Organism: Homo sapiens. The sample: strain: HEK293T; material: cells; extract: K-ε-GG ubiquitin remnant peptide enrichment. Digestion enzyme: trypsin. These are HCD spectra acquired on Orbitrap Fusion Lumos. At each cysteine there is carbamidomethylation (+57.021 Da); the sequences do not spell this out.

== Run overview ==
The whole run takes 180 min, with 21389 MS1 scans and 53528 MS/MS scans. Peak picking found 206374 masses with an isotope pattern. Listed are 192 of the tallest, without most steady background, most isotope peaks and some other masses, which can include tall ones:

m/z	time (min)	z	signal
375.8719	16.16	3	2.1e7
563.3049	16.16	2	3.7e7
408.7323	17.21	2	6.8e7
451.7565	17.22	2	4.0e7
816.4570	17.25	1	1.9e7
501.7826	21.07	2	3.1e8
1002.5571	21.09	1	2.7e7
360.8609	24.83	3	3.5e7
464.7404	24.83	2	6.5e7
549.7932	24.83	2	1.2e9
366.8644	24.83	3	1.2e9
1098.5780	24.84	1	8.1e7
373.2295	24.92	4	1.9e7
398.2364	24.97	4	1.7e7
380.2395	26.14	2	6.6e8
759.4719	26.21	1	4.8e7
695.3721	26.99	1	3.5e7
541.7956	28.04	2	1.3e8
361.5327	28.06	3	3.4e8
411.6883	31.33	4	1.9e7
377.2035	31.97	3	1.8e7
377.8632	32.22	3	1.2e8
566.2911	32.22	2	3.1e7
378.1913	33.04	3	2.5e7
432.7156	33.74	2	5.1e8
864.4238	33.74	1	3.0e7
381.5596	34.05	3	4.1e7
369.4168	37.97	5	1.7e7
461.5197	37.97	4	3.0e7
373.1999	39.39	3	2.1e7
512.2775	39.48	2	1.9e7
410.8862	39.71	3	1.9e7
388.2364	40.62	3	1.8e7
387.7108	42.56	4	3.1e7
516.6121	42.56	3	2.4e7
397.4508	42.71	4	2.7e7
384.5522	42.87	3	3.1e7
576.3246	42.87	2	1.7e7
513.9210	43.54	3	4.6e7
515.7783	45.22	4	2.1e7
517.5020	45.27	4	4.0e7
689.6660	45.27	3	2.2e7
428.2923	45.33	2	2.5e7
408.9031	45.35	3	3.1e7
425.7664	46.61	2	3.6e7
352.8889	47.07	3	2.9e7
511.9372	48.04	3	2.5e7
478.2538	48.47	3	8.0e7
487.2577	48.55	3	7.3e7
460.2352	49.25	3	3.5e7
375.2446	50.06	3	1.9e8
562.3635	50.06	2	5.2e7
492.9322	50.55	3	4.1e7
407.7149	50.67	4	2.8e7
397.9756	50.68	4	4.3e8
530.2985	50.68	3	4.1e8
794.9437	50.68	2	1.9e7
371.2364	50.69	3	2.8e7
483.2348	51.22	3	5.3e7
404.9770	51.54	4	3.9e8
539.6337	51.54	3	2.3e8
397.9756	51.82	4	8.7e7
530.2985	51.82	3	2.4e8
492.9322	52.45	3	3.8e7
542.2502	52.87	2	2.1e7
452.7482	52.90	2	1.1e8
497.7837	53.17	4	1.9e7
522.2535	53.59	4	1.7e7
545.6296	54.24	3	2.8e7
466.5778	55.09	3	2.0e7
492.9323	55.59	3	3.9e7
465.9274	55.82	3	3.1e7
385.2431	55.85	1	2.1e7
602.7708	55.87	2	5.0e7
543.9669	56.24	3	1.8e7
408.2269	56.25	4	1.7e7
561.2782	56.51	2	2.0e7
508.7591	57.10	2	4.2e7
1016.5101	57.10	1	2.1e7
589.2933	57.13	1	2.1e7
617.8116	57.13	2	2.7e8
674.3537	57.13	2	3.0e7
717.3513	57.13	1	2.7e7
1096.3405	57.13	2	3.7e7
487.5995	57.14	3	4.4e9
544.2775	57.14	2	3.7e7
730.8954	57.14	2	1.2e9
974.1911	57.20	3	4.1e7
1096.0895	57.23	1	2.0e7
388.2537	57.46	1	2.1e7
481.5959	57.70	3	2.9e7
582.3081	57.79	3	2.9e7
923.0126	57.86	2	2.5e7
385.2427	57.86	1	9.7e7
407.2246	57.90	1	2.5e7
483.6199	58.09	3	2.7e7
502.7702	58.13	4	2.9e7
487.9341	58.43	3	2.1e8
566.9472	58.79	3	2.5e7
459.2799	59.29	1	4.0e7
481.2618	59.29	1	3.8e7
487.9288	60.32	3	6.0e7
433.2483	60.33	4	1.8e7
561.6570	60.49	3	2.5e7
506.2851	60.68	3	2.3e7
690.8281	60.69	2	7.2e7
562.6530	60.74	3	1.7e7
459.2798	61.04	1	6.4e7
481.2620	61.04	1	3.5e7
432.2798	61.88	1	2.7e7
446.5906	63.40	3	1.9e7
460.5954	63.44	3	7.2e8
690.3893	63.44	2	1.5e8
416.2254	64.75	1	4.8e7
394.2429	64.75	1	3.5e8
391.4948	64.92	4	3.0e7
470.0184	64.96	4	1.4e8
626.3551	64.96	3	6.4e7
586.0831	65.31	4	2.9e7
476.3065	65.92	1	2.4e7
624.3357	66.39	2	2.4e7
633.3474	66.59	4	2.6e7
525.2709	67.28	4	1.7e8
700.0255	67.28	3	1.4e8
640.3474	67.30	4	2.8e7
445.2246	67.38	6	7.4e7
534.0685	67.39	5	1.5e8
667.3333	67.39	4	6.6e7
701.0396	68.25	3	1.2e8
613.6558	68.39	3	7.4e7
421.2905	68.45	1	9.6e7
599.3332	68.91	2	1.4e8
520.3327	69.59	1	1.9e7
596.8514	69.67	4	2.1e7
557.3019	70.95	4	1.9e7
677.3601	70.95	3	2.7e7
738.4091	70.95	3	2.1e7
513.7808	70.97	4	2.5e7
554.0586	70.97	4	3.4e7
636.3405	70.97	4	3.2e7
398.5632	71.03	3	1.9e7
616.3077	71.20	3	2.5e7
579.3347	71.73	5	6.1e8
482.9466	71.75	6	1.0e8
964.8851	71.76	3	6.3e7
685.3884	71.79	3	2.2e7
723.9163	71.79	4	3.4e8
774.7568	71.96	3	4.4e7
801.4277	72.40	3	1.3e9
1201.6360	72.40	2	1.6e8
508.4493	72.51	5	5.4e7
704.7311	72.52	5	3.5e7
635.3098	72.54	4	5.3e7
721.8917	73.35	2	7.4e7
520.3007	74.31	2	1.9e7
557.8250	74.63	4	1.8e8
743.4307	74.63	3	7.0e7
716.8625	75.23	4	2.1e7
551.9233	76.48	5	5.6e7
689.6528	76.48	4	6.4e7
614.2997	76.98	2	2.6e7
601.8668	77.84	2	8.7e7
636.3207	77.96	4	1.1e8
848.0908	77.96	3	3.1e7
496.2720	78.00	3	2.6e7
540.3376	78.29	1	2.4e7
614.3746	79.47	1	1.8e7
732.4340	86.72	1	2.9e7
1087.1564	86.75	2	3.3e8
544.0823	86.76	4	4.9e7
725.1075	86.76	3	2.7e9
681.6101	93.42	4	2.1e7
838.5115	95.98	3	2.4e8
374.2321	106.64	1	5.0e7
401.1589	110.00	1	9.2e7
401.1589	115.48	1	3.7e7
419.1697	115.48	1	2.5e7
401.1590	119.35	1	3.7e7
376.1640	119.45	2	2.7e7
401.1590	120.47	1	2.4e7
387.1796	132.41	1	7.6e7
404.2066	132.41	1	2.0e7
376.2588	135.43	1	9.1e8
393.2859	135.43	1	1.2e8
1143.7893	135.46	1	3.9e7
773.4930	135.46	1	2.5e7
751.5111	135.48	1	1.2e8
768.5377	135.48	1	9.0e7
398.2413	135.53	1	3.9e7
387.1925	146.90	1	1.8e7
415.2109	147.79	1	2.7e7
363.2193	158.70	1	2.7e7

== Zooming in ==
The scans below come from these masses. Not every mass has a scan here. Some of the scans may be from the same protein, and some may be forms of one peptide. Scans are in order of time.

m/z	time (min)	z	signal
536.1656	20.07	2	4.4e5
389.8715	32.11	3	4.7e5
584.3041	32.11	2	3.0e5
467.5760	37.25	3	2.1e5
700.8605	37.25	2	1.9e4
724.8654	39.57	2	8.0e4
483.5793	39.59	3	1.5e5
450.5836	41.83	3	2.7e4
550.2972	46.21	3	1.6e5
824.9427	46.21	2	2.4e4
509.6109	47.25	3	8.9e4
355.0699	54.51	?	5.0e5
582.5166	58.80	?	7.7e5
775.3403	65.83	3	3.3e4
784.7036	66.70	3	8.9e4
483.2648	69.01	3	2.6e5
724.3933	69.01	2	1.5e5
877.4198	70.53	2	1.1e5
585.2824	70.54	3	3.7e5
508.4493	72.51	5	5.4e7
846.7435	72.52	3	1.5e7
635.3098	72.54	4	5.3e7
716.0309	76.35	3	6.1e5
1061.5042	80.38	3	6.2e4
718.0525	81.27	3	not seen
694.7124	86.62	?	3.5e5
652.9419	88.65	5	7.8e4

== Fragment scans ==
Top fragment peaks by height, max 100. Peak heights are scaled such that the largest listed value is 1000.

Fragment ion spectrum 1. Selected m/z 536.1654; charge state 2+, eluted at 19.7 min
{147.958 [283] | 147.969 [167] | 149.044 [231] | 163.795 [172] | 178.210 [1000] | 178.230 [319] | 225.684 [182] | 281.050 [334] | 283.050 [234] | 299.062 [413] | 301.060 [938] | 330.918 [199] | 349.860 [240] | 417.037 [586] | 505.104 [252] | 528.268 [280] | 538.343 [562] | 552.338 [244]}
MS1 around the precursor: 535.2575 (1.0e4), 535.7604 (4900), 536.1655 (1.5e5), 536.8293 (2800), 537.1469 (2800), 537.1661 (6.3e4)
Proposed peptide: unknown

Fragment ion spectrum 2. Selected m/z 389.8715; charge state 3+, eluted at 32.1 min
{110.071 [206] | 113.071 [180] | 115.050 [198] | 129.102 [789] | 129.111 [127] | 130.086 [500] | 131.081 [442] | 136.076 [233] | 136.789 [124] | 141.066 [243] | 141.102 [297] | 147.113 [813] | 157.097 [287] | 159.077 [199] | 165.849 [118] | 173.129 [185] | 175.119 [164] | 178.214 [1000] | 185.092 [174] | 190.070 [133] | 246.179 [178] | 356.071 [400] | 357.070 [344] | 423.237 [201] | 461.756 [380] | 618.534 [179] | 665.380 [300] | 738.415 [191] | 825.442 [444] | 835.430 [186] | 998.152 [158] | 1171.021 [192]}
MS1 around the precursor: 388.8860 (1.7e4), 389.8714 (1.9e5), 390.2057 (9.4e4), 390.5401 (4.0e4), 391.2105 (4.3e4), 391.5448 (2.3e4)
Proposed peptide: GTSPSSK[GG]YVK, 99%
From: BTB/POZ domain-containing adapter for CUL3-mediated RhoA degradation protein 3 (KCTD10, Q9H3F6)
Peaks accounted for: [(129.10, "y_1-H2O"), (130.09, "y_1-NH3"), (131.08, "a_2"), (136.08, "Imm-Y"), (141.07, "b_2-H2O"), (147.11, "y_1"), (159.08, "b_2"), (246.18, "y_2"), (461.76, "y_7²⁺"), (738.42, "y_5"), (825.44, "y_6")]

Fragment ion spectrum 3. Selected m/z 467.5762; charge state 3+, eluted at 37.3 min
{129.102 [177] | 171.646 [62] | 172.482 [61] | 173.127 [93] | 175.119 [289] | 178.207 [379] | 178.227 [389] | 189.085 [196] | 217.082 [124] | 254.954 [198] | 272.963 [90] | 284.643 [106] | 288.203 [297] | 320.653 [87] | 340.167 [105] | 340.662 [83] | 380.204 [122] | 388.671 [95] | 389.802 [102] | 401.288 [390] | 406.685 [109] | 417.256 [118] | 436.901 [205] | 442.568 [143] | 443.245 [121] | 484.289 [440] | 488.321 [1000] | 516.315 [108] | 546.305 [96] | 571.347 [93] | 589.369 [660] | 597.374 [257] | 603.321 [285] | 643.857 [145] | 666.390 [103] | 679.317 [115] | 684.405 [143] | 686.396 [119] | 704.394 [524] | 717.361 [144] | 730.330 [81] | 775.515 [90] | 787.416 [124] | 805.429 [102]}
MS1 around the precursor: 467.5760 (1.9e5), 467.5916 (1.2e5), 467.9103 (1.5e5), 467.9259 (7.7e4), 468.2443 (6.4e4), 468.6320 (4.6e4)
Proposed peptide: HK[GG]SETDTSLIR, 99%
From: T-complex protein 1 subunit zeta (CCT6A, P40227)
Peaks accounted for: [(175.12, "y_1"), (189.09, "internal TS"), (217.08, "internal SE"), (288.20, "y_2"), (340.17, "b_5-H2O²⁺"), (380.20, "b_2"), (401.29, "y_3"), (406.69, "b_6²⁺"), (488.32, "y_4"), (589.37, "y_5"), (679.32, "b_5-H2O"), (704.39, "y_6"), (805.43, "y_7")]

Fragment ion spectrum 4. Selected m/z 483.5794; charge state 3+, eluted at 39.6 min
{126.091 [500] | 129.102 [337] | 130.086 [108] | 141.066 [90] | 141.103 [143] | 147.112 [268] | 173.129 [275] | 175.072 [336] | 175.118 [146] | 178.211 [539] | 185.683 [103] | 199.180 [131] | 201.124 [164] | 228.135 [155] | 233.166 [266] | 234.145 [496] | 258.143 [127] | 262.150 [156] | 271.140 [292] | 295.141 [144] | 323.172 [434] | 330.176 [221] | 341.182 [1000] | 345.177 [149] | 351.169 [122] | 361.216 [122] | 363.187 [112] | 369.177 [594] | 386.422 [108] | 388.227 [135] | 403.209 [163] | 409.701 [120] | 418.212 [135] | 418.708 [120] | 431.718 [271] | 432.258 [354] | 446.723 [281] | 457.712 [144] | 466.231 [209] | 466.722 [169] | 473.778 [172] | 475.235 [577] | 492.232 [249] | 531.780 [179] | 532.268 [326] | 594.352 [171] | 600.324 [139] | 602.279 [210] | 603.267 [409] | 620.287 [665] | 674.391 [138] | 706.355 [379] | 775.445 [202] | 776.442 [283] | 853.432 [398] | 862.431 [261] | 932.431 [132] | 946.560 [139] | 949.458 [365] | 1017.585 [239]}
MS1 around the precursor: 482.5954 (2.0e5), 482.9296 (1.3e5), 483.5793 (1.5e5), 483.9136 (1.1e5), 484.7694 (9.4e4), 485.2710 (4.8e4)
Proposed peptide: EGSLLSK[GG]QEESK, 99%
From: DNA fragmentation factor subunit alpha (DFFA, O00273)
Peaks accounted for: [(129.10, "y_1-H2O"), (130.09, "y_1-NH3"), (147.11, "y_1"), (234.15, "y_2"), (258.14, "internal GSL"), (345.18, "y_3-H2O"), (363.19, "y_3"), (369.18, "b_4-H2O"), (431.72, "y_6²⁺"), (466.23, "y_7-H2O²⁺"), (466.72, "y_7-NH3²⁺"), (475.24, "y_7²⁺"), (492.23, "y_4"), (531.78, "y_8²⁺"), (602.28, "y_5-H2O"), (603.27, "y_5-NH3"), (620.29, "y_5"), (862.43, "y_6"), (932.43, "y_7-NH3"), (949.46, "y_7")]

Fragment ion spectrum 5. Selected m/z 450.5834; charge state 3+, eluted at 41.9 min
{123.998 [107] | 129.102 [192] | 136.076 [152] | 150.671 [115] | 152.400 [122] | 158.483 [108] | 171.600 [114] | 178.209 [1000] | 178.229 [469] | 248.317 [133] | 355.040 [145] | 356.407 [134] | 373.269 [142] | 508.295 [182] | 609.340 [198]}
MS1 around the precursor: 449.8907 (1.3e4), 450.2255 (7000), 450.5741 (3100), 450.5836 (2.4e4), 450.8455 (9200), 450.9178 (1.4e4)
Proposed peptide: KK[GG]PCITYGLR, 35%; alternatively K[GG]KPCITYGLR, 25%; alternatively another sequence or form, 40%
The doubt is over which residue is modified.
From: Cytosolic non-specific dipeptidase (CNDP2, Q96KP4), if the peptide is right
Peaks accounted for (first sequence): [(136.08, "Imm-Y"), (508.30, "y_4"), (609.34, "y_5")]

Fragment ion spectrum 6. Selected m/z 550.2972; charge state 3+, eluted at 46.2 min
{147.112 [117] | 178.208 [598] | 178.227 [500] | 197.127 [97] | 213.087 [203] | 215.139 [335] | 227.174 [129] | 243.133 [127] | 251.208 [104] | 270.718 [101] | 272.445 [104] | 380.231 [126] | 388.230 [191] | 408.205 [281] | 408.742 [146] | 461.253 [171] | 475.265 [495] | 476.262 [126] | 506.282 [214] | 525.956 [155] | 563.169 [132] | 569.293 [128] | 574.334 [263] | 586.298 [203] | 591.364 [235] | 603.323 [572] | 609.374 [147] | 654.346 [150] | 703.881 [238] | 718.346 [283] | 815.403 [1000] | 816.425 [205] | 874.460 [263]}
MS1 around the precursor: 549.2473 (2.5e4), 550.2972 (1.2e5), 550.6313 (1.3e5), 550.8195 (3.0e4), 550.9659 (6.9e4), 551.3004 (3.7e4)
Proposed peptide: ELVHIK[GG]PDQSNVR, 99%
From: Solute carrier family 12 member 4 (SLC12A4, Q9UP95)
Peaks accounted for: [(213.09, "internal PD"), (215.14, "a_2"), (243.13, "b_2"), (388.23, "y_3"), (408.21, "y_7²⁺"), (408.74, "b_6-H2O²⁺"), (461.25, "b_4-H2O"), (475.27, "y_4"), (574.33, "b_5-H2O"), (586.30, "y_5-NH3"), (603.32, "y_5"), (654.35, "y_10²⁺"), (703.88, "y_11²⁺"), (718.35, "y_6"), (815.40, "y_7")]

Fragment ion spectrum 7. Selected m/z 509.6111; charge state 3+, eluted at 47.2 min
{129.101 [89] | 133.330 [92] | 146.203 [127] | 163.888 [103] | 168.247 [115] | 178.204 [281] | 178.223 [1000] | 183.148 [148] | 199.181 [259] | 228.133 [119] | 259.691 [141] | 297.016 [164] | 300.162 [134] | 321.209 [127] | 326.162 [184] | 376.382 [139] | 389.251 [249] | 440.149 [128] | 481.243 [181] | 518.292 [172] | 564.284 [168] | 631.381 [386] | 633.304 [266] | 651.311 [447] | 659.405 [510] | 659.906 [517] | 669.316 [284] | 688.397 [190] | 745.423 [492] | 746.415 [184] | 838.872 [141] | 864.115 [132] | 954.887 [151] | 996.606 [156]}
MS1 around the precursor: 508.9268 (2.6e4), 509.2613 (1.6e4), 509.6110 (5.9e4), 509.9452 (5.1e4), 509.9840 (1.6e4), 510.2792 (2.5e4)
Proposed peptide: HETLTSLNLEK[GG]K, 80%; alternatively HETLTSLNLEKK[GG], 20%
The doubt is over which residue is modified.
From: Protein FAM162A (FAM162A, Q96A26)
Peaks accounted for (first sequence): [(129.10, "y_1-H2O"), (326.16, "b_6-H2O²⁺"), (389.25, "y_2"), (481.24, "b_4"), (518.29, "y_3"), (564.28, "b_5-H2O"), (631.38, "y_4"), (651.31, "b_6-H2O"), (669.32, "b_6"), (745.42, "y_5")]

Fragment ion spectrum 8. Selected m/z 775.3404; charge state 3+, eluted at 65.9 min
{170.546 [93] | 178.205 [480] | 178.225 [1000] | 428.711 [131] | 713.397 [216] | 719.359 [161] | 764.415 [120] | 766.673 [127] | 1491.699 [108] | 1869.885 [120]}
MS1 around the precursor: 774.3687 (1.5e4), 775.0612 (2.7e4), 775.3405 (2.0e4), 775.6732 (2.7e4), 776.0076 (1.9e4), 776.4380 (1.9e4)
Proposed peptide: DK[GG]YMTETWDPSHAPDNFR, 60%; alternatively another sequence or form, 40%
From: Solute carrier family 12 member 4 (SLC12A4, Q9UP95), if the peptide is right
Peaks accounted for: [(428.71, "y_7²⁺"), (719.36, "y_6")]

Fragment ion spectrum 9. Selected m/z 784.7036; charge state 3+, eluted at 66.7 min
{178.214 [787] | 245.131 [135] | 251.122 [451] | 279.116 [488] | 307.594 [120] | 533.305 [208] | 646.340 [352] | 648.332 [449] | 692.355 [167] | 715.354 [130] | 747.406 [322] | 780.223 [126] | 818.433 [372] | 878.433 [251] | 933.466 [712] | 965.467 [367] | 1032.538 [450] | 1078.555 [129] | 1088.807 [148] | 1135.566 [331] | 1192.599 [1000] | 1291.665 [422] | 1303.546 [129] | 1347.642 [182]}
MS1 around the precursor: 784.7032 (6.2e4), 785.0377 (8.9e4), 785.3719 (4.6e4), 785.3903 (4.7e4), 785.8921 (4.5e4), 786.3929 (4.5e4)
Proposed peptide: QEESK[GG]AAFGEEVDAVDTGISR, 90%
From: DNA fragmentation factor subunit alpha (DFFA, O00273)
Peaks accounted for: [(533.31, "y_5"), (648.33, "y_6"), (747.41, "y_7"), (818.43, "y_8"), (933.47, "y_9"), (1032.54, "y_10"), (1303.55, "b_11-NH3"), (1347.64, "y_13")]

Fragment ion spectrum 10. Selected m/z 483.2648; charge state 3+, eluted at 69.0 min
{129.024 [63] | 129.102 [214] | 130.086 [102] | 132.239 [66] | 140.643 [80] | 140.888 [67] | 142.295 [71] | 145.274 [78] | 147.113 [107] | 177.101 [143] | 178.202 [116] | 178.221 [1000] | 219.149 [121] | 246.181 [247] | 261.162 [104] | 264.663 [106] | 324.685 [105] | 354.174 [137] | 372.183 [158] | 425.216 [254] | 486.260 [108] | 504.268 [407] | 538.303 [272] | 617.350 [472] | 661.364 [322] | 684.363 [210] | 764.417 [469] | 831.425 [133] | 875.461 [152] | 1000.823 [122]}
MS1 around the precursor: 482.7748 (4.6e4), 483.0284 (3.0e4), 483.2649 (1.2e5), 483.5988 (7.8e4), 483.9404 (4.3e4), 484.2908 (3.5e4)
Proposed peptide: EK[GG]ALQFLEEVK, 99%
From: T-complex protein 1 subunit zeta (CCT6A, P40227)
Peaks accounted for: [(129.10, "y_1-H2O"), (130.09, "y_1-NH3"), (147.11, "y_1"), (246.18, "y_2"), (261.16, "internal FL"), (354.17, "b_2-H2O"), (372.18, "b_2"), (425.22, "b_3-H2O"), (486.26, "y_4-H2O"), (504.27, "y_4"), (538.30, "b_4-H2O"), (617.35, "y_5"), (684.36, "b_5"), (764.42, "y_6"), (831.43, "b_6"), (875.46, "y_7-NH3")]

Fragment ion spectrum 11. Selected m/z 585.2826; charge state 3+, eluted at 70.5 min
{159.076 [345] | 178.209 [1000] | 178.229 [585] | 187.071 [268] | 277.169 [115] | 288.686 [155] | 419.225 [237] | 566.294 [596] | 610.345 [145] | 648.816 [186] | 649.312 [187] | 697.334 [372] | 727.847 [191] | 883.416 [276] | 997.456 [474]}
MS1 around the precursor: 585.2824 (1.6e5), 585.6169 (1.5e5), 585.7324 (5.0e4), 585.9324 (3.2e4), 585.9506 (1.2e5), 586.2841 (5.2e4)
Proposed peptide: DAISAGK[GG]NWMFSNAK, 99%
From: Calcium homeostasis endoplasmic reticulum protein (CHERP, Q8IWX8)
Peaks accounted for: [(159.08, "a_2"), (187.07, "b_2"), (419.23, "y_4"), (566.29, "y_5"), (648.82, "y_10²⁺"), (649.31, "y_10²⁺+i"), (697.33, "y_6"), (727.85, "y_12²⁺"), (883.42, "y_7"), (997.46, "y_8")]

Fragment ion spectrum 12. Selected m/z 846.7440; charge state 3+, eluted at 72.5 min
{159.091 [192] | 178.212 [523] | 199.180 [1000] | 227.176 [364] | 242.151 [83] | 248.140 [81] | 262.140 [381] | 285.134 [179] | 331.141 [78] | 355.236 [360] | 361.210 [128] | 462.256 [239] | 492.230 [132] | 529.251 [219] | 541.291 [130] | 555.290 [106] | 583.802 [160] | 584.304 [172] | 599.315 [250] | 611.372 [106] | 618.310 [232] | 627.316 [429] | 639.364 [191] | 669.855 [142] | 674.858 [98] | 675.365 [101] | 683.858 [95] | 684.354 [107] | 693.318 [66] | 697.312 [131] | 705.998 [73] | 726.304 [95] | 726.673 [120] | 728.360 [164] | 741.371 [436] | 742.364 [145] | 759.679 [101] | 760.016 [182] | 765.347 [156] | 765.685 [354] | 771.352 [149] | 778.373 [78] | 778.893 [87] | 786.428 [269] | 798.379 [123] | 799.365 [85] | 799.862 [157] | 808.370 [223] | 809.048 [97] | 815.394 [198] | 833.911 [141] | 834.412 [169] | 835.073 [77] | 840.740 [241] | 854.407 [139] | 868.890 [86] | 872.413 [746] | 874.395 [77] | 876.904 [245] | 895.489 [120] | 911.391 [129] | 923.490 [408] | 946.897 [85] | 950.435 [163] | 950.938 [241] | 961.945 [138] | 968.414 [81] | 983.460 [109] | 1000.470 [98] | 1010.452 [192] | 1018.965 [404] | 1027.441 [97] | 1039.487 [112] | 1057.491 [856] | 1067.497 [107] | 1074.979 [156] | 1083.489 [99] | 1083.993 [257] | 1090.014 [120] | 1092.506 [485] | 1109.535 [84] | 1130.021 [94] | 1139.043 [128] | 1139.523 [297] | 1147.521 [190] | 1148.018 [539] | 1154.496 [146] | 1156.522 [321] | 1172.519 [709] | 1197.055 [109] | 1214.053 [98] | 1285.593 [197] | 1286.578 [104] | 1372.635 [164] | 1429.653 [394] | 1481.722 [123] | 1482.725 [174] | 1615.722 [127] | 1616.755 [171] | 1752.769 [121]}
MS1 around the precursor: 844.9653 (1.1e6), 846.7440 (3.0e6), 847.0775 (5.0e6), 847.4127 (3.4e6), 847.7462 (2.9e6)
Proposed peptide: LIQFHFHWGSLDGQGSEHTVDK, 99%
From: Carbonic anhydrase 2 (CA2, P00918)
Peaks accounted for: [(159.09, "Imm-W"), (199.18, "a_2"), (227.18, "b_2"), (242.15, "internal IQ"), (262.14, "y_2"), (285.13, "internal FH"), (331.14, "internal WGS"), (355.24, "b_3"), (361.21, "y_3"), (462.26, "y_4"), (492.23, "y_9-NH3²⁺"), (529.25, "y_10²⁺"), (555.29, "b_8²⁺"), (583.80, "b_9²⁺"), (584.30, "b_9²⁺+i"), (599.32, "y_5"), (618.31, "b_10-H2O²⁺"), (627.32, "b_10²⁺"), (639.36, "b_5"), (674.86, "b_11-H2O²⁺"), (675.37, "b_11-H2O²⁺+i"), (683.86, "b_11²⁺"), (684.35, "b_11²⁺+i"), (728.36, "y_6"), (741.37, "b_12²⁺"), (771.35, "y_20³⁺"), (786.43, "b_6"), (799.37, "y_15-H2O²⁺"), (799.86, "y_15-NH3²⁺"), (808.37, "y_15²⁺"), (809.05, "y_21³⁺"), (815.39, "y_7"), (833.91, "b_14²⁺"), (834.41, "b_14²⁺+i"), (840.74, "precursor-H2O³⁺"), (854.41, "y_8-H2O"), (872.41, "y_8"), (876.90, "y_16²⁺"), (895.49, "a_7"), (923.49, "b_7"), (950.44, "y_17²⁺"), (950.94, "y_17²⁺+i"), (961.95, "b_17-NH3²⁺"), (1000.47, "y_9"), (1010.45, "y_18-NH3²⁺"), (1018.97, "y_18²⁺"), (1039.49, "y_10-H2O"), (1057.49, "y_10"), (1083.49, "y_19-H2O²⁺"), (1083.99, "y_19-NH3²⁺"), (1092.51, "y_19²⁺"), (1139.04, "b_20²⁺"), (1147.52, "y_20-H2O²⁺"), (1148.02, "y_20-NH3²⁺"), (1154.50, "y_11-H2O"), (1156.52, "y_20²⁺"), (1172.52, "y_11"), (1285.59, "y_12"), (1372.64, "y_13"), (1429.65, "y_14"), (1481.72, "b_12"), (1482.73, "b_12+i"), (1615.72, "y_15")]

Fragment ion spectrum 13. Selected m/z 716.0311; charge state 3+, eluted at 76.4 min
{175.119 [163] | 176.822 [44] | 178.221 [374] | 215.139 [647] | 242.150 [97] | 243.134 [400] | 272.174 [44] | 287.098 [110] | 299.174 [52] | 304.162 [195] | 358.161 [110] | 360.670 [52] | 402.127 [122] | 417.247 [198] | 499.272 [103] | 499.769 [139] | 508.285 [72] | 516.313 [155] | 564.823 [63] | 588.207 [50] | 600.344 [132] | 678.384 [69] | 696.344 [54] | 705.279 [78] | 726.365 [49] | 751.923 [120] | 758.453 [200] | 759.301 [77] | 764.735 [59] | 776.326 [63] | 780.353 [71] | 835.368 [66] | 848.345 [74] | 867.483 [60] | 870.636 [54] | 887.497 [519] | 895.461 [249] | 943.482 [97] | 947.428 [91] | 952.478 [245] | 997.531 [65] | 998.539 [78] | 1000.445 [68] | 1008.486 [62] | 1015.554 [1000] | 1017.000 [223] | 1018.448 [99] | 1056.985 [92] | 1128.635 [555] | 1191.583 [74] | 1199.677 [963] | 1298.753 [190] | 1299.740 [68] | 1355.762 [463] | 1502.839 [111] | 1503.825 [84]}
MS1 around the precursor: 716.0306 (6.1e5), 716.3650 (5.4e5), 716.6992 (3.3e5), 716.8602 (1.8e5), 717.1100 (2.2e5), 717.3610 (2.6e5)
Proposed peptide: IEDGNDFGVAIQEK[GG]VLER, 99%
From: Proteasome activator complex subunit 2 (PSME2, Q9UL46)
Peaks accounted for: [(175.12, "y_1"), (215.14, "a_2"), (242.15, "internal IQ"), (243.13, "b_2"), (287.10, "internal DGN"), (304.16, "y_2"), (358.16, "b_3"), (402.13, "internal DGND"), (417.25, "y_3"), (499.27, "y_7-H2O²⁺"), (499.77, "y_7-NH3²⁺"), (508.29, "y_7²⁺"), (516.31, "y_4"), (564.82, "y_8²⁺"), (600.34, "y_9²⁺"), (678.38, "y_11²⁺"), (751.92, "y_12²⁺"), (758.45, "y_5"), (848.35, "b_8"), (887.50, "y_6"), (943.48, "y_16-H2O²⁺"), (952.48, "y_16²⁺"), (997.53, "y_7-H2O"), (998.54, "y_7-NH3"), (1000.45, "b_10-H2O"), (1008.49, "y_17-NH3²⁺"), (1015.55, "y_7"), (1017.00, "y_17²⁺"), (1018.45, "b_10"), (1128.64, "y_8"), (1199.68, "y_9"), (1298.75, "y_10"), (1355.76, "y_11"), (1502.84, "y_12")]

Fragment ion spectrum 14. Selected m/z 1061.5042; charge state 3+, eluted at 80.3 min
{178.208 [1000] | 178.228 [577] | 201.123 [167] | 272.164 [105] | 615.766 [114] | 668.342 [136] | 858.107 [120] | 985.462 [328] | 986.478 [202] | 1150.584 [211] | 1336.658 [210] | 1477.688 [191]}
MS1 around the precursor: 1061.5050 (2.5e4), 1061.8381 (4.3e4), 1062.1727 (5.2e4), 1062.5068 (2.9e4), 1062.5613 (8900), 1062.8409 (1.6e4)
Proposed peptide: VEPWK[GG]EQFFESYYGQSSGLSLEDSKK, 55%; alternatively another sequence or form, 45%
From: Putative Polycomb group protein ASXL2 (ASXL2, Q76L83), if the peptide is right
Peaks accounted for: [(201.12, "a_2"), (668.34, "y_13²⁺"), (985.46, "y_24³⁺"), (1150.58, "y_11"), (1477.69, "y_24²⁺")]

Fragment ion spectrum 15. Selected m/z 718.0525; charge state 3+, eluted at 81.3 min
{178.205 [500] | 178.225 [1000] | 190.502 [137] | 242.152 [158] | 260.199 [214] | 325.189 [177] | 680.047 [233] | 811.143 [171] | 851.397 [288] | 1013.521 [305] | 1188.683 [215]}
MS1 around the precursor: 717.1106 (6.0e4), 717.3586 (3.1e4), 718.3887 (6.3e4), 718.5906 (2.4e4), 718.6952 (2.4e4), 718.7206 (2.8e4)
Proposed peptide: ENSHLGNVLVDMK[GG]LIDIK, 60%; alternatively another sequence or form, 40%
From: Multivesicular body subunit 12B (MVB12B, Q9H7P6), if the peptide is right
Peaks accounted for: [(260.20, "y_2"), (851.40, "b_8"), (1188.68, "y_9")]

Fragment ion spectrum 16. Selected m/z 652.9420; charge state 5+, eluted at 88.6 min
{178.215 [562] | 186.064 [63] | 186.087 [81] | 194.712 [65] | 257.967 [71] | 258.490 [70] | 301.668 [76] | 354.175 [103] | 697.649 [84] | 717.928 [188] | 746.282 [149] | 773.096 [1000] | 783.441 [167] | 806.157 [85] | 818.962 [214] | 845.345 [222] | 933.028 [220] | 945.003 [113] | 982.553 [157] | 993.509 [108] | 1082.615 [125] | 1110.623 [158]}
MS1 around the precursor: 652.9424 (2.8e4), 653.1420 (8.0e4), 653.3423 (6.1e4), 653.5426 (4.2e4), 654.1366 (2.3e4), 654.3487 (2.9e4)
Proposed peptide: NAIDDGCVVPGAGAVEVAMAEALIKHK[GG]PSVK, 40%; alternatively NAIDDGCVVPGAGAVEVAMAEALIK[GG]HKPSVK, 30%; alternatively NAIDDGCVVPGAGAVEVAMAEALIKHKPSVK[GG], 15%
The doubt is over which residue is modified.
From: T-complex protein 1 subunit zeta (CCT6A, P40227)
Peaks accounted for (first sequence): [(186.09, "b_2"), (354.18, "internal PGAGA"), (717.93, "y_12²⁺"), (746.28, "b_7"), (773.10, "y_22³⁺"), (783.44, "y_13²⁺"), (818.96, "y_14²⁺"), (845.35, "b_8"), (933.03, "y_16²⁺"), (982.55, "y_17²⁺"), (1110.62, "y_21²⁺")]

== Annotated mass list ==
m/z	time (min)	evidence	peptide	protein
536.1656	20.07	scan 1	unknown	-
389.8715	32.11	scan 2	GTSPSSK[GG]YVK	KCTD10
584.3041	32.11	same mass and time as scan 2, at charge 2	GTSPSSK[GG]YVK	KCTD10
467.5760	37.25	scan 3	HK[GG]SETDTSLIR	CCT6A
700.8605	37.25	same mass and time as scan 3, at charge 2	HK[GG]SETDTSLIR	CCT6A
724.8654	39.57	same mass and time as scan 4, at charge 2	EGSLLSK[GG]QEESK	DFFA
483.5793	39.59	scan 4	EGSLLSK[GG]QEESK	DFFA
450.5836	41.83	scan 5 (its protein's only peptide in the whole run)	KK[GG]PCITYGLR (only a guess)	CNDP2, if the peptide is right (rests on one peptide)
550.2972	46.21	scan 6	ELVHIK[GG]PDQSNVR	SLC12A4
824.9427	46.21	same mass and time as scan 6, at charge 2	ELVHIK[GG]PDQSNVR	SLC12A4
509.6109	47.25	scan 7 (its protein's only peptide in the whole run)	HETLTSLNLEK[GG]K (site uncertain)	FAM162A (rests on one peptide)
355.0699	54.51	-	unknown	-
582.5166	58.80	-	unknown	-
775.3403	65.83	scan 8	DK[GG]YMTETWDPSHAPDNFR (uncertain)	SLC12A4, if the peptide is right
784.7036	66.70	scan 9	QEESK[GG]AAFGEEVDAVDTGISR	DFFA
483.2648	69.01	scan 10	EK[GG]ALQFLEEVK	CCT6A
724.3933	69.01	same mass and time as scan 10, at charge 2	EK[GG]ALQFLEEVK	CCT6A
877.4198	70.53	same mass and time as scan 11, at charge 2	DAISAGK[GG]NWMFSNAK	CHERP
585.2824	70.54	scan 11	DAISAGK[GG]NWMFSNAK	CHERP
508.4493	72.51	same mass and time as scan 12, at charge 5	LIQFHFHWGSLDGQGSEHTVDK	CA2
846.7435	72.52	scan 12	LIQFHFHWGSLDGQGSEHTVDK	CA2
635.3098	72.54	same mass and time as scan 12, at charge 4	LIQFHFHWGSLDGQGSEHTVDK	CA2
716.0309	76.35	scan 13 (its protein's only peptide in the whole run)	IEDGNDFGVAIQEK[GG]VLER	PSME2 (rests on one peptide)
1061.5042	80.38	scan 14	VEPWK[GG]EQFFESYYGQSSGLSLEDSKK (uncertain)	ASXL2, if the peptide is right
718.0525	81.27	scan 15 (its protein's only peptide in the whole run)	ENSHLGNVLVDMK[GG]LIDIK (uncertain)	MVB12B, if the peptide is right (rests on one peptide)
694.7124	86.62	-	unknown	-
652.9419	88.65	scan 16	NAIDDGCVVPGAGAVEVAMAEALIKHK[GG]PSVK (site uncertain)	CCT6A

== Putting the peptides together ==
- Scans 3, 10 and 16: 3 peptides of T-complex protein 1 subunit zeta (CCT6A, P40227). These scans cover residues 128-138, 198-208 and 400-430 of its 531 residues.
- Scans 4 and 9: 2 peptides of DNA fragmentation factor subunit alpha (DFFA, O00273). These scans cover residues 202-229 of its 331 residues.